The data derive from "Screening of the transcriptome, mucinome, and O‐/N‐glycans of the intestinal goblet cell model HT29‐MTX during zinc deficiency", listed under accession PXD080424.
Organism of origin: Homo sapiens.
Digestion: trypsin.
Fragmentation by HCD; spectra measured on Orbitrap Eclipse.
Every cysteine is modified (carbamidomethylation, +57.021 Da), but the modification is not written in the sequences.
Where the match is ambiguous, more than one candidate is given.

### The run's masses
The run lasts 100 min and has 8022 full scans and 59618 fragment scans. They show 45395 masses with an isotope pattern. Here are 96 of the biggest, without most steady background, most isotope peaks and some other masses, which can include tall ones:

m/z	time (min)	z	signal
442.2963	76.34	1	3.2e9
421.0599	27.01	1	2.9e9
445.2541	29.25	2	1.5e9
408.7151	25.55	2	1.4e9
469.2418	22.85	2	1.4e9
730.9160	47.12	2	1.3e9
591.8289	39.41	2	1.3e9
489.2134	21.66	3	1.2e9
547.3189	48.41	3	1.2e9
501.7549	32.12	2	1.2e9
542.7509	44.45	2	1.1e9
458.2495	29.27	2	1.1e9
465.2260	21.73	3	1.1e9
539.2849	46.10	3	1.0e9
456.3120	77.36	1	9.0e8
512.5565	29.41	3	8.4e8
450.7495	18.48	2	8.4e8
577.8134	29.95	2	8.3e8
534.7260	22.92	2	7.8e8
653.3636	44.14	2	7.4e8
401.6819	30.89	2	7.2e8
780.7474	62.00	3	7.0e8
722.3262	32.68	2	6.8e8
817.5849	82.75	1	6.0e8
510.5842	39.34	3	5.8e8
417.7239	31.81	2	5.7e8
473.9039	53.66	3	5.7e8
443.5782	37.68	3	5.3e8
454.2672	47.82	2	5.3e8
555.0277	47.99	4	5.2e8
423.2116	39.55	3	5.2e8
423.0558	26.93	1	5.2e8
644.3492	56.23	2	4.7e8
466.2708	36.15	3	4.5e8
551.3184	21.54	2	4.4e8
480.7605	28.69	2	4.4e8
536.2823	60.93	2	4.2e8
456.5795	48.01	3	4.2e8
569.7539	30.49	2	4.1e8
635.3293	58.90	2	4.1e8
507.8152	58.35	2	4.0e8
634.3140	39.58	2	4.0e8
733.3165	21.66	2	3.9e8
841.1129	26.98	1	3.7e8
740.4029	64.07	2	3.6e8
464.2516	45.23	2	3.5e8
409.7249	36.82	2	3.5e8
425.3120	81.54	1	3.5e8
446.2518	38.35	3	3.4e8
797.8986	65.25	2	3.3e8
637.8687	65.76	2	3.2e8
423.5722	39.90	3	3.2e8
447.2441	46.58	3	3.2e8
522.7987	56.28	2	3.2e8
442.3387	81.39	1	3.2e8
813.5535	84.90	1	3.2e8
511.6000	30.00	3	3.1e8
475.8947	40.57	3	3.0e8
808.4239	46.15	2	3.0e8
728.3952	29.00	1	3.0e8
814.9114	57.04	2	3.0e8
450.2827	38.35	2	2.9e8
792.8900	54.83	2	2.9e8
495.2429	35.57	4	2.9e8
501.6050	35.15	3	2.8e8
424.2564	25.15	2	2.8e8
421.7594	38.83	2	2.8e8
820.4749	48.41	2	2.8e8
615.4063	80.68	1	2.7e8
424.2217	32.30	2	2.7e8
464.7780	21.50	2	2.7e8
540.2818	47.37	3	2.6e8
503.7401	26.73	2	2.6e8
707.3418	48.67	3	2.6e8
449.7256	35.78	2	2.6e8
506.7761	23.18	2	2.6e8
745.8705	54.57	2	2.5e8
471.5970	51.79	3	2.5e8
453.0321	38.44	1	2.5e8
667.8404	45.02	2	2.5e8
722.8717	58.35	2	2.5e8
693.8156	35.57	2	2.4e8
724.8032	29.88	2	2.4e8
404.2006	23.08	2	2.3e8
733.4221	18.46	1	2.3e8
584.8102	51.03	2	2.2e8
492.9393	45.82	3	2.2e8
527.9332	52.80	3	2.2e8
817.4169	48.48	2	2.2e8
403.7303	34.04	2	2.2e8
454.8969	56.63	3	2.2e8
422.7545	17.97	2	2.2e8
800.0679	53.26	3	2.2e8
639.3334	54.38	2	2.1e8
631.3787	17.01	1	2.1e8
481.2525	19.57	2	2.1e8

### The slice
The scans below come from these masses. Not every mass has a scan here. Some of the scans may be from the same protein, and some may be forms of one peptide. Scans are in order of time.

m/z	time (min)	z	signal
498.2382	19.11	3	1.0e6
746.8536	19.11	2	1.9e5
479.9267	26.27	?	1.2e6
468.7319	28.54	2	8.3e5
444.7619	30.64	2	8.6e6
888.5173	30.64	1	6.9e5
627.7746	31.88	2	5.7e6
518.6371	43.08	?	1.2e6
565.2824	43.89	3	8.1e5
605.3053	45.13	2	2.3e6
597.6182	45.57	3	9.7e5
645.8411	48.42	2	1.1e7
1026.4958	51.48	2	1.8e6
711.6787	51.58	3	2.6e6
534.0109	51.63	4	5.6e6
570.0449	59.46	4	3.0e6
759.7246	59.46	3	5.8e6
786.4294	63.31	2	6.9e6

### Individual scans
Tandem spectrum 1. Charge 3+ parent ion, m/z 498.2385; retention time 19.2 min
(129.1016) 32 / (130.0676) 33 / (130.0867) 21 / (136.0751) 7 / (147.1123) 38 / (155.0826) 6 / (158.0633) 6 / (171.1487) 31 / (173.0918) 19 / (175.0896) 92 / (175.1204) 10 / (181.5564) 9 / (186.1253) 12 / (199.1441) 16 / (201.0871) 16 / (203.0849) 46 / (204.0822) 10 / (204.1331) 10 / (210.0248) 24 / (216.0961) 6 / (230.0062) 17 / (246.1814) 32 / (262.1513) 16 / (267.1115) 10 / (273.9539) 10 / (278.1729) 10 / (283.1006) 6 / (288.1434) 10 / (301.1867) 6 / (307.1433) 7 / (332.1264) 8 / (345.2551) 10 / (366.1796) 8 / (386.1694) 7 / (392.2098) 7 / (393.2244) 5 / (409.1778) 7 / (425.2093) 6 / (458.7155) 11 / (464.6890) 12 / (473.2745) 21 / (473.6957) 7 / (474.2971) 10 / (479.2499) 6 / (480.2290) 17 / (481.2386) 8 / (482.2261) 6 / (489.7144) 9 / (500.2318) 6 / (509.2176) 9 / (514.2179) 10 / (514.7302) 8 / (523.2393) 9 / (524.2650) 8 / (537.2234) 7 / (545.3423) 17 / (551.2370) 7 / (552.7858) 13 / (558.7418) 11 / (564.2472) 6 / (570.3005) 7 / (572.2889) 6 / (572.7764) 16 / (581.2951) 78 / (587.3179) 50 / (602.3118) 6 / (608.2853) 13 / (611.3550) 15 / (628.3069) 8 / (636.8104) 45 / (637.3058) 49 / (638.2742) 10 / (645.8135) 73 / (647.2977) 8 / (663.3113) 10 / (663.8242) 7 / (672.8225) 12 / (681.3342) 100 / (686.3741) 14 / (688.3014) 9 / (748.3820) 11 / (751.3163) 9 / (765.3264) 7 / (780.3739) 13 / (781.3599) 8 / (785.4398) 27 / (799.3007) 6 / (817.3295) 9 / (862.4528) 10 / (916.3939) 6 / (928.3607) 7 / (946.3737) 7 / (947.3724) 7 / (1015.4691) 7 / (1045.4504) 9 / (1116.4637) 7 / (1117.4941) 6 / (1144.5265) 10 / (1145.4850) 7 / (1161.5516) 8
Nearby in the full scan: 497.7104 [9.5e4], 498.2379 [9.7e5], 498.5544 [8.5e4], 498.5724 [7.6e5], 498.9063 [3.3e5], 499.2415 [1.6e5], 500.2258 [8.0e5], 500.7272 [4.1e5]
Proposed peptide: MAEGGGQNHHEVVK
Match probability: 99%
Protein: Isoform VEGF165 of Vascular endothelial growth factor A, long form (VEGFA, P15692-4) (or a close relative)
Assigned peaks: 129.1016 y1-H2O; 130.0867 y1-NH3; 147.1123 y1; 171.1487 int(VV-CO); 173.0918 int(AE-CO); 175.0896 a2; 199.1441 int(VV); 201.0871 int(AE); 203.0849 b2; 246.1814 y2; 267.1115 int(HE); 332.1264 b3; 345.2551 y3; 366.1796 int(HEV); 474.2971 y4; 524.2650 y9 2+; 552.7858 y10 2+; 572.2889 y11-H2O 2+; 572.7764 y11-NH3 2+; 581.2951 y11 2+; 611.3550 y5; 636.8104 y12-H2O 2+; 637.3058 y12-NH3 2+; 645.8135 y12 2+; 672.8225 y13-NH3 2+; 681.3342 y13 2+; 862.4528 y7

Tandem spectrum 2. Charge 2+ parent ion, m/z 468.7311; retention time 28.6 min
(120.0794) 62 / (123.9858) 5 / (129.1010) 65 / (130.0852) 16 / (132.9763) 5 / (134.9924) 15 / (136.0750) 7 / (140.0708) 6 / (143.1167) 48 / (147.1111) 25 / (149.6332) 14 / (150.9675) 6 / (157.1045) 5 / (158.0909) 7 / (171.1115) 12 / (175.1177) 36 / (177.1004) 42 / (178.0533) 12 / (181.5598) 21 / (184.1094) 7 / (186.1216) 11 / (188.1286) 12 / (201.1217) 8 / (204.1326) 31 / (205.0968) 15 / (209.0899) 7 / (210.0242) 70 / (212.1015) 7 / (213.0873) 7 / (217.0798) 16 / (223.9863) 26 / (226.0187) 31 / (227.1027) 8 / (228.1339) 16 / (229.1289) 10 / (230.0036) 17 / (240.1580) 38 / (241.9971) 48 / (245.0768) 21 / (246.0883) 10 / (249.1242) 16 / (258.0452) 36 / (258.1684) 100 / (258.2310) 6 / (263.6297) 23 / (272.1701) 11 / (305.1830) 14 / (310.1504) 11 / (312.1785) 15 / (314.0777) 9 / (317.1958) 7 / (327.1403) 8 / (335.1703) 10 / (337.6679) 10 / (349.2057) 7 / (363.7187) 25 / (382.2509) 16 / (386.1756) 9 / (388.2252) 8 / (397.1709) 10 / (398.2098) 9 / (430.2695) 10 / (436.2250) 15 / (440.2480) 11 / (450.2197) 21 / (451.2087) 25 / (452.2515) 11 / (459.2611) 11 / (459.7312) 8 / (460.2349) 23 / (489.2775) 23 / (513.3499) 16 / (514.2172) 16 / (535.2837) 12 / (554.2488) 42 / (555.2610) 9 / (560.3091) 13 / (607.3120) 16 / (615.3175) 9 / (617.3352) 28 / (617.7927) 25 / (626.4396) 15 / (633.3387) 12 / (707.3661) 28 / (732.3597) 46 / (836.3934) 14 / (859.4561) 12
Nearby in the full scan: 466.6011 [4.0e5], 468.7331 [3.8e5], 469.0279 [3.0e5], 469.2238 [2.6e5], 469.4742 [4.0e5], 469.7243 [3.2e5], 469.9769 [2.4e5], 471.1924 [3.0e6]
Proposed peptide: GFDGATAAAR
Match probability: 95%
Protein: Protein phosphatase 3 catalytic subunit alpha (PPP3CA, Q08209)
Assigned peaks: 120.0794 F immonium; 158.0909 y1-NH3; 175.1177 y1; 177.1004 a2; 205.0968 b2; 229.1289 y2-NH3; 317.1958 y3; 388.2252 y4; 459.7312 prec-H2O 2+; 489.2775 y5; 560.3091 y6; 617.3352 y7; 732.3597 y8

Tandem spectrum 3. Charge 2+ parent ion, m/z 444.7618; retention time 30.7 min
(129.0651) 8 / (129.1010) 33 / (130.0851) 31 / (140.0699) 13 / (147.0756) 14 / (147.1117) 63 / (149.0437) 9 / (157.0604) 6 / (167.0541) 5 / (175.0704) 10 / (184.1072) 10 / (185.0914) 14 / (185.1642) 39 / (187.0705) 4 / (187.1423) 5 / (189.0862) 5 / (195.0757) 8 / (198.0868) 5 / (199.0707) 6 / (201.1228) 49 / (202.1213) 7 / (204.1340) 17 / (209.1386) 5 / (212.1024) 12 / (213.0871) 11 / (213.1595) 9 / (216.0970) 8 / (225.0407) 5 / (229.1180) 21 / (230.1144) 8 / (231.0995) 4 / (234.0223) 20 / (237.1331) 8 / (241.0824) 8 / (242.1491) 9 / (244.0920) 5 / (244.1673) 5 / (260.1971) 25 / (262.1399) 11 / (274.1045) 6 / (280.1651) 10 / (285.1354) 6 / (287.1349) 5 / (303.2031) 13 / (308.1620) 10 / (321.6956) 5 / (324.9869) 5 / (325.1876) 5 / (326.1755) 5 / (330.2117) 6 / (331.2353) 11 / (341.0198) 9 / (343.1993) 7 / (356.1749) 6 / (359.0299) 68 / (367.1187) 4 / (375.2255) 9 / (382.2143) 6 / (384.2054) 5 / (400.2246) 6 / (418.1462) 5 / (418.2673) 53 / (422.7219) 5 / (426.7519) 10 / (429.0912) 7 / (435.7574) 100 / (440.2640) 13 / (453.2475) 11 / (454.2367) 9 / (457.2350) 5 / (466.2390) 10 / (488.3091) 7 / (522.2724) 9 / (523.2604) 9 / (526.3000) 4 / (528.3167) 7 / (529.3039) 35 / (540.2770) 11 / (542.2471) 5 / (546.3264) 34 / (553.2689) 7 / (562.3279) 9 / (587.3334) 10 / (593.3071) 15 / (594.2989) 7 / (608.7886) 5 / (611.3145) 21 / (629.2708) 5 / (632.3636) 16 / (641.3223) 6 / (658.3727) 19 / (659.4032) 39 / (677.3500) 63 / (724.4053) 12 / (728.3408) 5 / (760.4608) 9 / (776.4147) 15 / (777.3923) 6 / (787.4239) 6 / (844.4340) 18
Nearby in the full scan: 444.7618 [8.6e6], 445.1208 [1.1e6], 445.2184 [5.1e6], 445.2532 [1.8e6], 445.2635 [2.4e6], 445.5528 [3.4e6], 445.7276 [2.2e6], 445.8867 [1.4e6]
Proposed peptide: QTLQSAIK
Match probability: 99%
Protein: a variant or close relative of Protein phosphatase 3 catalytic subunit alpha (PPP3CA, Q08209)
Assigned peaks: 129.1010 y1-H2O; 130.0851 y1-NH3; 147.1117 y1; 198.0868 int(QS-H2O); 201.1228 y4-NH3 2+; 202.1213 a2; 212.1024 b2-H2O; 213.0871 b2-NH3; 216.0970 int(QS); 230.1144 b2; 242.1491 int(LQ); 260.1971 y2; 287.1349 int(QSA); 321.6956 y6-NH3 2+; 325.1876 b3-H2O; 326.1755 b3-NH3; 330.2117 y6 2+; 331.2353 y3; 343.1993 b3; 418.2673 y4; 435.7574 prec-H2O 2+; 453.2475 b4-H2O; 454.2367 b4-NH3; 528.3167 y5-H2O; 529.3039 y5-NH3; 540.2770 b5-H2O; 546.3264 y5; 611.3145 b6-H2O; 659.4032 y6; 724.4053 b7-H2O; 760.4608 y7

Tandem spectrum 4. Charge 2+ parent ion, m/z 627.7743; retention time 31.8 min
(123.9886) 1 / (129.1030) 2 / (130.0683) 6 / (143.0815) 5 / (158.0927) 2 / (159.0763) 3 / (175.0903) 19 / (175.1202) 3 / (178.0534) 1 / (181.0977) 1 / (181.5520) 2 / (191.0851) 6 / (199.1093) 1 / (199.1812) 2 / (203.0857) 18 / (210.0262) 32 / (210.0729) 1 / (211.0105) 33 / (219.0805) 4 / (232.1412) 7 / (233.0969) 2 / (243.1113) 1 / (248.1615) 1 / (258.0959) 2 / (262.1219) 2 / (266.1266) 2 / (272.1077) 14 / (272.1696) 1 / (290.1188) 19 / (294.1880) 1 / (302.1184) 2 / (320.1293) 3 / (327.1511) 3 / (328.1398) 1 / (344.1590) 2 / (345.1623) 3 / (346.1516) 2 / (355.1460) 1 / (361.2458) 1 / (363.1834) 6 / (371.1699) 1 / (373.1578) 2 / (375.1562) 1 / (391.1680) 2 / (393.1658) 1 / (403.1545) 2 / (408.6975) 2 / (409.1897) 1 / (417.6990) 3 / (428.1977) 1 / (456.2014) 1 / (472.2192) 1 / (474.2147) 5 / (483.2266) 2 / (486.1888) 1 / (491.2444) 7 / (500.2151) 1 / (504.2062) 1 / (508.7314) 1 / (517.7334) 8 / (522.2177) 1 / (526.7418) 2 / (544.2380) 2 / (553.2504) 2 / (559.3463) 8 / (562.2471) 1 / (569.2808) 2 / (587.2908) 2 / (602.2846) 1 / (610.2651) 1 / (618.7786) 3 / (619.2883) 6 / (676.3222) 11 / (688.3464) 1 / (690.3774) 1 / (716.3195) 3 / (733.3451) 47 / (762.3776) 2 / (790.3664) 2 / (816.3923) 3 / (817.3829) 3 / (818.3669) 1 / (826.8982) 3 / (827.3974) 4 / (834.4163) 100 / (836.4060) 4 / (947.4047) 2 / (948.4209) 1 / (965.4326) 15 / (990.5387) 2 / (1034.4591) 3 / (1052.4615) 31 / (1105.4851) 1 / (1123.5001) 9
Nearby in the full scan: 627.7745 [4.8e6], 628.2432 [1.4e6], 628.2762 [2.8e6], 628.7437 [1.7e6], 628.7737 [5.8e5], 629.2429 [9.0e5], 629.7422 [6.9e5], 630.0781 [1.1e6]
Proposed peptide: no peptide assigned

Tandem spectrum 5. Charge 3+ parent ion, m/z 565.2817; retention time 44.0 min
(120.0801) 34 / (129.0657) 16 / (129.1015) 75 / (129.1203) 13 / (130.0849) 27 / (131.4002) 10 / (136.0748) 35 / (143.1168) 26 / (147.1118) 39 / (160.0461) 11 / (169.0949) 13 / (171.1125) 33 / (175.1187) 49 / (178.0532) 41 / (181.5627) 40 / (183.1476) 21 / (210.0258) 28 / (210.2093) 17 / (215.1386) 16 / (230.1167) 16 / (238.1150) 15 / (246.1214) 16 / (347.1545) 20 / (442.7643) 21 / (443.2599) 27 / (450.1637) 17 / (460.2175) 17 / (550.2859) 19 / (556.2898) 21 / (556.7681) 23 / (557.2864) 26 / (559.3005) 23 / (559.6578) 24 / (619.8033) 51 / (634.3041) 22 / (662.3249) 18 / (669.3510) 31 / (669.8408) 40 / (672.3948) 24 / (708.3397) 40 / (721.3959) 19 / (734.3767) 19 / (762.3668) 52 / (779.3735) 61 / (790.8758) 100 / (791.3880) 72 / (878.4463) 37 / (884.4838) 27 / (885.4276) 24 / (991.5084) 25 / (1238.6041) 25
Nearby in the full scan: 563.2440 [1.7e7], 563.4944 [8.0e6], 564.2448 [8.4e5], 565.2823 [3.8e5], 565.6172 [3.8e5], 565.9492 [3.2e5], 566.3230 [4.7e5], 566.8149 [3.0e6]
Proposed peptide: LGGEVSCLVAGTKCDK
Match probability: 99%
Protein: Electron transfer flavoprotein subunit alpha, mitochondrial (ETFA, P13804)
Assigned peaks: 129.1015 y1-H2O; 130.0849 y1-NH3; 143.1168 a2; 147.1118 y1; 171.1125 b2; 230.1167 int(AGT); 619.8033 y11 2+; 708.3397 y6; 762.3668 y14 2+; 779.3735 y7; 790.8758 y15 2+; 878.4463 y8; 991.5084 y9; 1238.6041 y11

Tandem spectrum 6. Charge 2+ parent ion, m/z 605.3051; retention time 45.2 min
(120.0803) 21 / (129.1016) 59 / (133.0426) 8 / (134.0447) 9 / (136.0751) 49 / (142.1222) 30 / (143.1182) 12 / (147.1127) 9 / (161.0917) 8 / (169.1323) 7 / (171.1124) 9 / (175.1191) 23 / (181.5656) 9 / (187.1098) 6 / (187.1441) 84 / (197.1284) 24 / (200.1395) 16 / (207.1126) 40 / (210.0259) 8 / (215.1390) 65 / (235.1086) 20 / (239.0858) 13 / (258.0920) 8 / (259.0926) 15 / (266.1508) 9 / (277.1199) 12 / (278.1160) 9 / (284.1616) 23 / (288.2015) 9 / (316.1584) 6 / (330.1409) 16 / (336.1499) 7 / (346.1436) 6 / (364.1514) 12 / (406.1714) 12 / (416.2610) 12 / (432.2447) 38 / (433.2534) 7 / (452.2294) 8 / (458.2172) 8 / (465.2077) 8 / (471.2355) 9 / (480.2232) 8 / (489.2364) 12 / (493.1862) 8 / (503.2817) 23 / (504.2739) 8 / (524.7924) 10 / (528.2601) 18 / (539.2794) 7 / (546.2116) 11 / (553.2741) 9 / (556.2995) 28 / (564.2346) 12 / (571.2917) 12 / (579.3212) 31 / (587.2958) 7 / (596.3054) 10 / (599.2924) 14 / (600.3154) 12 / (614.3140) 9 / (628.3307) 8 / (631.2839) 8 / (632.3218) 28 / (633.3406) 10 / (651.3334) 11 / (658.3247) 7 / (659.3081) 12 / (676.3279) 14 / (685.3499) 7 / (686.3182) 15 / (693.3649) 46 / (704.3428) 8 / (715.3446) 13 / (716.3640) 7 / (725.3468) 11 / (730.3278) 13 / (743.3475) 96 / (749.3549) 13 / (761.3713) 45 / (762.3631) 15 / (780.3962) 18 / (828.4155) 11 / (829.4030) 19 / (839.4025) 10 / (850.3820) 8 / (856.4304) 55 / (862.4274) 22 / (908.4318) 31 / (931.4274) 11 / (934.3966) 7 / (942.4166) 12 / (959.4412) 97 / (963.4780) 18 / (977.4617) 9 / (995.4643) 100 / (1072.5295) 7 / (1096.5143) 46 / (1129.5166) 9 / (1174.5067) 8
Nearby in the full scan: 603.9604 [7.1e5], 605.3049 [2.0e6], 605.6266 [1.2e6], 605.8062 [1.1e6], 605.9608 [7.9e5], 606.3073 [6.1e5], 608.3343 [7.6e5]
Proposed peptide: ITSFEEAKGLD
Match probability: 99%
Protein: Protein phosphatase 3 catalytic subunit alpha (PPP3CA, Q08209)
Assigned peaks: 120.0803 F immonium; 134.0447 y1; 187.1441 a2; 197.1284 b2-H2O; 215.1390 b2; 284.1616 b3-H2O; 364.1514 int(SFE); 432.2447 y4; 489.2364 y9-H2O 2+; 503.2817 y5; 614.3140 y6-H2O; 632.3218 y6; 761.3713 y7; 908.4318 y8; 963.4780 b9; 977.4617 y9-H2O; 995.4643 y9; 1096.5143 y10

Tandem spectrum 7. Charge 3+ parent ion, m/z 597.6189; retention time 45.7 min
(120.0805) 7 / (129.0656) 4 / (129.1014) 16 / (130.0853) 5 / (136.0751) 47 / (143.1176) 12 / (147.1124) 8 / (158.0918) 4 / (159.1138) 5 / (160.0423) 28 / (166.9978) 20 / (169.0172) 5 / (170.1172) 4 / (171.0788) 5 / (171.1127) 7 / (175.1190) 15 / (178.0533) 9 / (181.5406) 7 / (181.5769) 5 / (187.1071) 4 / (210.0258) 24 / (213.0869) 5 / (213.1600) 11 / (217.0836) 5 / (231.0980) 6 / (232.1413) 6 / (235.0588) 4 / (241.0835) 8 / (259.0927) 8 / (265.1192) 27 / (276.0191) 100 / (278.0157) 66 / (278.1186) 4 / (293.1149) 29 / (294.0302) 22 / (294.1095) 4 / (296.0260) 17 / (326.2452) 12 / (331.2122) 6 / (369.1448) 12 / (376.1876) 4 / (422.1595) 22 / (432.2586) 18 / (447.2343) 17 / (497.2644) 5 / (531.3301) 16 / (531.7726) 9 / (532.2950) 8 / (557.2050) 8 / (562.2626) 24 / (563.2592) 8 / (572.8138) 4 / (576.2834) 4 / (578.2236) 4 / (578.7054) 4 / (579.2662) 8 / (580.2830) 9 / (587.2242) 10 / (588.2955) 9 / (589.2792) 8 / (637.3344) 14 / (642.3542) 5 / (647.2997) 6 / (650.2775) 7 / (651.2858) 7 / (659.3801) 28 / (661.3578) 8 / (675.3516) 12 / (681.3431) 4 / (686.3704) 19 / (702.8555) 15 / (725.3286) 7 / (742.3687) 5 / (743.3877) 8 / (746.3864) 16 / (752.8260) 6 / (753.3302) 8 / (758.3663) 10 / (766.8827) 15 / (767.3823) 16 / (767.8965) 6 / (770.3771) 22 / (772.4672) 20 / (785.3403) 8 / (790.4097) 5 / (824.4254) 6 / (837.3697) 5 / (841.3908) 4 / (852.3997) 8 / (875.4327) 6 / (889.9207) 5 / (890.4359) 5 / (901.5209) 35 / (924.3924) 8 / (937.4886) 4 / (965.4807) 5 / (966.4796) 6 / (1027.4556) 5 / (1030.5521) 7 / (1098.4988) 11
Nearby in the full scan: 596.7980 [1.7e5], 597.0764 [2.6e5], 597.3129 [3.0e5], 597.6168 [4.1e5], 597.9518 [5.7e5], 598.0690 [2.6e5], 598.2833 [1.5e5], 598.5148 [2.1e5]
Proposed peptide: EEQMERLEALDANSR
Match probability: 99%
Protein: Clathrin light chain A (CLTA, P09496)
Assigned peaks: 158.0918 y1-NH3; 175.1190 y1; 231.0980 a2; 241.0835 b2-H2O; 259.0927 b2; 369.1448 b3-H2O; 447.2343 y4; 562.2626 y5; 572.8138 y10 2+; 637.3344 y11 2+; 675.3516 y6; 702.8555 y12 2+; 746.3864 y7; 758.3663 y13-NH3 2+; 766.8827 y13 2+; 767.3823 y13 2+ iso1; 785.3403 b6-H2O; 875.4327 y8; 1027.4556 b8-H2O; 1098.4988 b9-H2O

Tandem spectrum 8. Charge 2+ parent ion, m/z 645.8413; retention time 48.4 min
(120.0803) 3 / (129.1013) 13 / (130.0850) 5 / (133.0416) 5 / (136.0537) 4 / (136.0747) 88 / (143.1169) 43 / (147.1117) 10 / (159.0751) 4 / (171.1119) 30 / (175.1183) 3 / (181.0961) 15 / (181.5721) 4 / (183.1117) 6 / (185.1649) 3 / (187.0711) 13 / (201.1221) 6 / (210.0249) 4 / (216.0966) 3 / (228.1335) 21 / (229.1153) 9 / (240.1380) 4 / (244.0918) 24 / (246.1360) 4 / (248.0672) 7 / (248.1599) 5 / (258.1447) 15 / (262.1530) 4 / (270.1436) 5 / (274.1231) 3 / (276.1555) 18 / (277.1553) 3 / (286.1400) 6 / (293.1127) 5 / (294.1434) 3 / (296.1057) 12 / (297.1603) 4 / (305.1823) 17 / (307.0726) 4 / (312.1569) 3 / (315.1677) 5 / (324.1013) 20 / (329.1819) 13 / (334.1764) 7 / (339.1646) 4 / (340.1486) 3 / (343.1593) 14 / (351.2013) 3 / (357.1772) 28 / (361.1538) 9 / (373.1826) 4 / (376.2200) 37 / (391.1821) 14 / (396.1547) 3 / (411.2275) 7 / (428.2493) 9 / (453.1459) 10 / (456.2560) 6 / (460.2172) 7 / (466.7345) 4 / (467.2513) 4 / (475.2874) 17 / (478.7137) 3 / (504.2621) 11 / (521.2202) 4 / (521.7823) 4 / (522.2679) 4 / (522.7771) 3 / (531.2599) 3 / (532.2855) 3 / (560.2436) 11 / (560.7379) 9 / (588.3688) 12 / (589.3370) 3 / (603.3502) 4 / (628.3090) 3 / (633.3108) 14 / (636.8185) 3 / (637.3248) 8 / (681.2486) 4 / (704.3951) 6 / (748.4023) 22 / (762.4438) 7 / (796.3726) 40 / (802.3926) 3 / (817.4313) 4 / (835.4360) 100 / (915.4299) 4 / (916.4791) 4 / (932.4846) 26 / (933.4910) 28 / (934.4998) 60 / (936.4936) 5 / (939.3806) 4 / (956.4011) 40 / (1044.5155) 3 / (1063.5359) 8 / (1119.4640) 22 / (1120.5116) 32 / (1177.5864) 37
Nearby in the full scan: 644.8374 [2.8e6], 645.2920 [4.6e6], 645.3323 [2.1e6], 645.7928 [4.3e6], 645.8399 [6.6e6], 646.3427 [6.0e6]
Against scan 5, this peptide measures about 403.16 Da lighter. The peaks in common include scan 5's b2 and y1. Shifted by that mass: scan 5's y6 to 305.1823 (y3 here), y7 to 376.2200 (y4 here), y8 to 475.2874 (y5 here), y11 to 835.4360 (y8 here).
Proposed peptide: LGGEVSCLVAGTK
Match probability: 99%
Protein: Electron transfer flavoprotein subunit alpha, mitochondrial (ETFA, P13804)
Assigned peaks: 129.1013 y1-H2O; 130.0850 y1-NH3; 133.0416 C(cam) immonium; 143.1169 a2; 147.1117 y1; 171.1119 b2; 228.1335 b3; 244.0918 int(GGE); 248.1599 y2; 286.1400 int(GEV); 305.1823 y3; 329.1819 a4; 339.1646 b4-H2O; 343.1593 int(GGEV); 357.1772 b4; 361.1538 int(SCL); 376.2200 y4; 475.2874 y5; 532.2855 y10 2+; 588.3688 y6; 637.3248 prec-NH3 2+; 748.4023 y7; 817.4313 y8-H2O; 835.4360 y8; 916.4791 y9-H2O; 934.4998 y9; 1063.5359 y10; 1177.5864 y12

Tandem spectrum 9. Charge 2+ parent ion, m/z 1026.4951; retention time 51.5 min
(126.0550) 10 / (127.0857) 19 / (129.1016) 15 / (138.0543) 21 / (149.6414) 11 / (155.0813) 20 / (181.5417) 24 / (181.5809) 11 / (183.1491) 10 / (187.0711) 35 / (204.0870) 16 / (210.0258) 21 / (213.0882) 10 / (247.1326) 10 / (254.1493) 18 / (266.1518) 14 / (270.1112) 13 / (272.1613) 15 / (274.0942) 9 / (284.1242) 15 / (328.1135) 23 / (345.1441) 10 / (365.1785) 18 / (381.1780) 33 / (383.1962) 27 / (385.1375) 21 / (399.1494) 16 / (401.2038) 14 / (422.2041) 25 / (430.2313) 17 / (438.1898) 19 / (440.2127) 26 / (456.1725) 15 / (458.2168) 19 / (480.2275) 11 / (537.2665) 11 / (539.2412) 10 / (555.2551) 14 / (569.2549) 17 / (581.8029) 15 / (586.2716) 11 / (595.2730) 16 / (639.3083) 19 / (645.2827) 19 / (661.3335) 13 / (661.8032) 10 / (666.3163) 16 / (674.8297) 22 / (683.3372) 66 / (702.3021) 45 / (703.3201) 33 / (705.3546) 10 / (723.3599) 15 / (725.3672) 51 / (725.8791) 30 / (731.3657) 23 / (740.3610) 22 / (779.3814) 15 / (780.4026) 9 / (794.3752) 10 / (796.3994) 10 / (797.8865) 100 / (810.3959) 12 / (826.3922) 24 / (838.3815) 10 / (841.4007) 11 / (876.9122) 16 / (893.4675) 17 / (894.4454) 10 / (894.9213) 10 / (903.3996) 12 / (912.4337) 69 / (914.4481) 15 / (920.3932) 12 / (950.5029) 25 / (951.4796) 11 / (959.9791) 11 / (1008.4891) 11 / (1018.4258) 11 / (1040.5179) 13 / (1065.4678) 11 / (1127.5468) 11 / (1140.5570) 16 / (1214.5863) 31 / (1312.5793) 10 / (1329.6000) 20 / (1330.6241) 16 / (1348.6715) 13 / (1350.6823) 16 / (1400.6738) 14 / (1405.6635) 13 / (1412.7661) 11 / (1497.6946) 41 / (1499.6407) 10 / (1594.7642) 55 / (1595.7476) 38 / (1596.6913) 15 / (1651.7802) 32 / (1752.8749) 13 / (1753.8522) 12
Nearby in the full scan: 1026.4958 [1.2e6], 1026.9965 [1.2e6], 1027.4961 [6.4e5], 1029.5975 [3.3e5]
Proposed peptide: EGITGPPADSSKPIGPDDAID
Match probability: 99%
Protein: Calpastatin (CAST, P20810)
Assigned peaks: 127.0857 int(GP-CO); 155.0813 int(GP); 187.0711 b2; 213.0882 int(PD); 247.1326 y2; 266.1518 int(PPA); 272.1613 a3; 284.1242 int(PAD); 328.1135 int(PDD); 381.1780 int(PPAD); 383.1962 b4-H2O; 385.1375 int(GPDD); 399.1494 int(PDDA); 401.2038 b4; 430.2313 a5; 440.2127 b5-H2O; 458.2168 b5; 537.2665 b6-H2O; 595.2730 int(PIGPDD); 645.2827 y6; 702.3021 y7; 705.3546 b8-H2O; 723.3599 b8; 740.3610 y15-H2O 2+; 797.8865 y16 2+; 810.3959 b17 2+; 826.3922 y17 2+; 838.3815 b9; 876.9122 y18 2+; 894.9213 b19-NH3 2+; 912.4337 y9; 959.9791 b20 2+; 1040.5179 y10; 1127.5468 y11; 1140.5570 b12; 1214.5863 y12; 1312.5793 y13-NH3; 1329.6000 y13; 1350.6823 b14; 1400.6738 y14; 1497.6946 y15; 1594.7642 y16; 1651.7802 y17

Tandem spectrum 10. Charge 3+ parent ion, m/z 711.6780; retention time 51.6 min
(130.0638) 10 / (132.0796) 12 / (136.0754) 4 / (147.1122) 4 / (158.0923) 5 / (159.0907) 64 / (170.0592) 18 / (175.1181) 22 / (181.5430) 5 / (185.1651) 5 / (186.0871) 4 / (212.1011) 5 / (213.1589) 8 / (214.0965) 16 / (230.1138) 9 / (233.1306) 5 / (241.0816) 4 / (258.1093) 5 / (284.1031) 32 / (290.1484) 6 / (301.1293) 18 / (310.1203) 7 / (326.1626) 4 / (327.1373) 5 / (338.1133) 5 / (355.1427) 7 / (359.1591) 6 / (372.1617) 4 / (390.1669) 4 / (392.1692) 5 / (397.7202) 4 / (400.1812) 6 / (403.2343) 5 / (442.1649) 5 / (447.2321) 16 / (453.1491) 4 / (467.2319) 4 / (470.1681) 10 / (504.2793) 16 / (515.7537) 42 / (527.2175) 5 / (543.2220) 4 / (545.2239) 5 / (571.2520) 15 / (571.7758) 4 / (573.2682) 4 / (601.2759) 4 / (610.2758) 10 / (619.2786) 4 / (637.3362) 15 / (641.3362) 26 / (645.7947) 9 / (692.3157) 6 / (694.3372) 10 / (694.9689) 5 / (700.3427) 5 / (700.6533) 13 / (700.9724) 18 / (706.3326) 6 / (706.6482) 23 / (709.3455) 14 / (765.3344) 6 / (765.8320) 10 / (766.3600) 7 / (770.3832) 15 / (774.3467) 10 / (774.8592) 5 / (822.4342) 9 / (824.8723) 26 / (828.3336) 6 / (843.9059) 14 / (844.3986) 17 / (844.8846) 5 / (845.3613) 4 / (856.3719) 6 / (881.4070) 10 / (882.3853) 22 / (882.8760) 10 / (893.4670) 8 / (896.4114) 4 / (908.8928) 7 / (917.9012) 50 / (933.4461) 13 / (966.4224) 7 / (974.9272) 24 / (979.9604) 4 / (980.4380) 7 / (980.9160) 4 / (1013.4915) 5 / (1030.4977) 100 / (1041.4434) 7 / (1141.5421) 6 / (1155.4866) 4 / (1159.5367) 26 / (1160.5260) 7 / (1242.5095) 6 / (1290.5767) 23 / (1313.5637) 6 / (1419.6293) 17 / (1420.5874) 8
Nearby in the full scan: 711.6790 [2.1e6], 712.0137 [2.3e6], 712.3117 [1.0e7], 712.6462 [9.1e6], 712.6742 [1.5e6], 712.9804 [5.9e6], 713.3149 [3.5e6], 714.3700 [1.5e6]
Compared with scan 7, this peptide measures about 342.18 Da heavier. Recurring here: that scan's y1, y4 and y11 2+. Shifted by that mass: scan 7's b2 to 601.2759 (b4 here).
Proposed peptide: WREEQMERLEALDANSR
Match probability: 90%
Protein: Clathrin light chain A (CLTA, P09496)
Assigned peaks: 158.0923 y1-NH3; 159.0907 W immonium; 175.1181 y1; 326.1626 b2-NH3; 447.2321 y4; 545.2239 y5-NH3; 573.2682 b8 2+; 601.2759 b4; 637.3362 y11 2+; 694.3372 b10 2+; 843.9059 b13 2+; 979.9604 b16 2+

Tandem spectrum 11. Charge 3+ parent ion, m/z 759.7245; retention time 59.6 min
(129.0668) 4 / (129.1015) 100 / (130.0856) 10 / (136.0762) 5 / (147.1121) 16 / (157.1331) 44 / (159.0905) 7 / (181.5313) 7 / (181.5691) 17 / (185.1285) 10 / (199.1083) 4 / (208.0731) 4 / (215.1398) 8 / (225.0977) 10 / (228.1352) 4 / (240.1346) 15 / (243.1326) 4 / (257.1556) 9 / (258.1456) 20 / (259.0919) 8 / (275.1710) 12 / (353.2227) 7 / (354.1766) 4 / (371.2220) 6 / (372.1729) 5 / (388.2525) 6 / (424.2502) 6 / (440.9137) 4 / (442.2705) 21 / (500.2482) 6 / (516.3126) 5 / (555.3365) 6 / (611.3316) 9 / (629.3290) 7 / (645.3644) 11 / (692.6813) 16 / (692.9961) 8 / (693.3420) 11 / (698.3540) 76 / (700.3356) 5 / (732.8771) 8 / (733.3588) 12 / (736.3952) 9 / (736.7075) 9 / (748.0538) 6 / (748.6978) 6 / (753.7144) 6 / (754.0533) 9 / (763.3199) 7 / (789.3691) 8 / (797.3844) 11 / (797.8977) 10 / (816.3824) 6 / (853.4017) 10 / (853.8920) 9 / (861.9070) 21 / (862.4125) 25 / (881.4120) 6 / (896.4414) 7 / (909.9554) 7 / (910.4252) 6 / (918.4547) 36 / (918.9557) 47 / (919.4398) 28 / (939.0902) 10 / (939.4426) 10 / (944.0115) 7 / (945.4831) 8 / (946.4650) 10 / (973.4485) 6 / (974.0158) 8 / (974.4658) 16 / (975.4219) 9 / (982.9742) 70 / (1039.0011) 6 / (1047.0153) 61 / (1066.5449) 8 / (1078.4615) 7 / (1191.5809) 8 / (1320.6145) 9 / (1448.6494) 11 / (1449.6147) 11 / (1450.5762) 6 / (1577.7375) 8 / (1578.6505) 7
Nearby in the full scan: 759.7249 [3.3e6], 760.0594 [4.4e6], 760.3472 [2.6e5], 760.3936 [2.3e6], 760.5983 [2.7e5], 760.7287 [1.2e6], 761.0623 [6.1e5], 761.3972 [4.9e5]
Proposed peptide: AIKELEEWYARQDEQLQK
Match probability: 99%
Protein: Clathrin light chain A (CLTA, P09496)
Assigned peaks: 129.1015 y1-H2O; 130.0856 y1-NH3; 136.0762 Y immonium; 147.1121 y1; 157.1331 a2; 159.0905 W immonium; 185.1285 b2; 258.1456 y2-NH3; 275.1710 y2; 371.2220 y3-NH3; 372.1729 int(ELE); 388.2525 y3; 424.2502 b4-H2O; 442.2705 b4; 516.3126 y4; 645.3644 y5; 732.8771 y11 2+; 753.7144 prec-H2O 3+; 754.0533 prec-NH3 3+; 797.3844 y12 2+; 853.4017 y13-NH3 2+; 861.9070 y13 2+; 862.4125 y13 2+ iso1; 881.4120 b14 2+; 918.4547 y14 2+; 918.9557 y14 2+ iso1; 974.4658 y15-NH3 2+; 982.9742 y15 2+; 1047.0153 y16 2+

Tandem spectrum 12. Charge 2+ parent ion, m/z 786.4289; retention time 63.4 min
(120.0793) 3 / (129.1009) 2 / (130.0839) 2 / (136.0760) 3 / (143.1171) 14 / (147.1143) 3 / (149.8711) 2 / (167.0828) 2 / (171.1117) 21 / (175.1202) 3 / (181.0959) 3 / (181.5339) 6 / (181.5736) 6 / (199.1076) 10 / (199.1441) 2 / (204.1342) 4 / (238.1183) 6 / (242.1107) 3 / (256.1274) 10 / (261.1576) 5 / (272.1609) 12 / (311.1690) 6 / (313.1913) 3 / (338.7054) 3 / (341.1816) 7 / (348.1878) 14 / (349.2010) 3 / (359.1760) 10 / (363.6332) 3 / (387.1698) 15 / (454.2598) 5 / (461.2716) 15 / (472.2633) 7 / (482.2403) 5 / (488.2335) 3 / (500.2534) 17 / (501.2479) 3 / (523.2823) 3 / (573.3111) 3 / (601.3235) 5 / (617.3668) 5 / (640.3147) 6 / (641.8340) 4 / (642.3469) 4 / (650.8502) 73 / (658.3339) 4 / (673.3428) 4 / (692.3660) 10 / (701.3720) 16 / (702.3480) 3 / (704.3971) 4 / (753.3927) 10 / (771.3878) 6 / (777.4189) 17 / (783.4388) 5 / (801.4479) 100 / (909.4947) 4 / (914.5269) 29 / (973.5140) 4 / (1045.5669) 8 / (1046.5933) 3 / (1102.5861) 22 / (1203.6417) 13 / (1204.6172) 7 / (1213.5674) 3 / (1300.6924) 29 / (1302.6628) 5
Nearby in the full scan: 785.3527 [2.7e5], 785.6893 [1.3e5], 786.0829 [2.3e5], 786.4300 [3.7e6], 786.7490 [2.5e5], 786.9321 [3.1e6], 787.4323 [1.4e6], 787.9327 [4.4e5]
Proposed peptide: GLTPTGMLPSGVLSGGK
Match probability: 99%
Protein: Protein phosphatase 3 catalytic subunit alpha (PPP3CA, Q08209)
Assigned peaks: 129.1009 y1-H2O; 130.0839 y1-NH3; 143.1171 a2; 147.1143 y1; 171.1117 b2; 181.0959 int(TP-H2O); 199.1076 int(TP); 204.1342 y2; 238.1183 int(PTG-H2O); 256.1274 int(PTG); 261.1576 y3; 272.1609 b3; 341.1816 int(PSGV); 348.1878 y4; 387.1698 int(PTGM); 461.2716 y5; 500.2534 int(PTGML); 523.2823 y11 2+; 617.3668 y7; 640.3147 b7-H2O; 641.8340 y14-H2O 2+; 642.3469 y14-NH3 2+; 650.8502 y14 2+; 658.3339 b7; 692.3660 y15-H2O 2+; 701.3720 y15 2+; 704.3971 y8; 753.3927 b8-H2O; 777.4189 prec-H2O 2+; 783.4388 y9-H2O; 801.4479 y9; 914.5269 y10; 1045.5669 y11; 1102.5861 y12; 1203.6417 y13; 1300.6924 y14

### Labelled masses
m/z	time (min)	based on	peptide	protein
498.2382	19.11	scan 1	MAEGGGQNHHEVVK	VEGFA (or a close relative)
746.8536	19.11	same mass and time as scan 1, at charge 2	MAEGGGQNHHEVVK	VEGFA (or a close relative)
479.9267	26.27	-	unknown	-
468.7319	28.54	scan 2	GFDGATAAAR	PPP3CA
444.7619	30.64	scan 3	QTLQSAIK	a variant or close relative of PPP3CA
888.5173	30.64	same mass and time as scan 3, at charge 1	QTLQSAIK	a variant or close relative of PPP3CA
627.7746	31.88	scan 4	unknown	-
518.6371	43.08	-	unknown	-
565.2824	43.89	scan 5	LGGEVSCLVAGTKCDK	ETFA
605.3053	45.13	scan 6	ITSFEEAKGLD	PPP3CA
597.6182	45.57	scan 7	EEQMERLEALDANSR	CLTA
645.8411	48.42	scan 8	LGGEVSCLVAGTK	ETFA
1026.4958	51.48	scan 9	EGITGPPADSSKPIGPDDAID	CAST
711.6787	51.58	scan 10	WREEQMERLEALDANSR	CLTA
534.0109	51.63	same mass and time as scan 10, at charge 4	WREEQMERLEALDANSR	CLTA
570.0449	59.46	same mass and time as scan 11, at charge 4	AIKELEEWYARQDEQLQK	CLTA
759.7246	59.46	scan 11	AIKELEEWYARQDEQLQK	CLTA
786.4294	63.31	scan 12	GLTPTGMLPSGVLSGGK	PPP3CA

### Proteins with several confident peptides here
- Scans 2, 3, 6 and 12: 4 peptides of Protein phosphatase 3 catalytic subunit alpha (PPP3CA, Q08209) or of its close relatives.
- Scans 5 and 8: 2 peptides of Electron transfer flavoprotein subunit alpha, mitochondrial (ETFA, P13804). These scans cover residues 47-62 of its 333 residues.
- Scans 7, 10 and 11: 3 peptides of Clathrin light chain A (CLTA, P09496). These scans cover residues 113-129 and 139-156 of its 248 residues.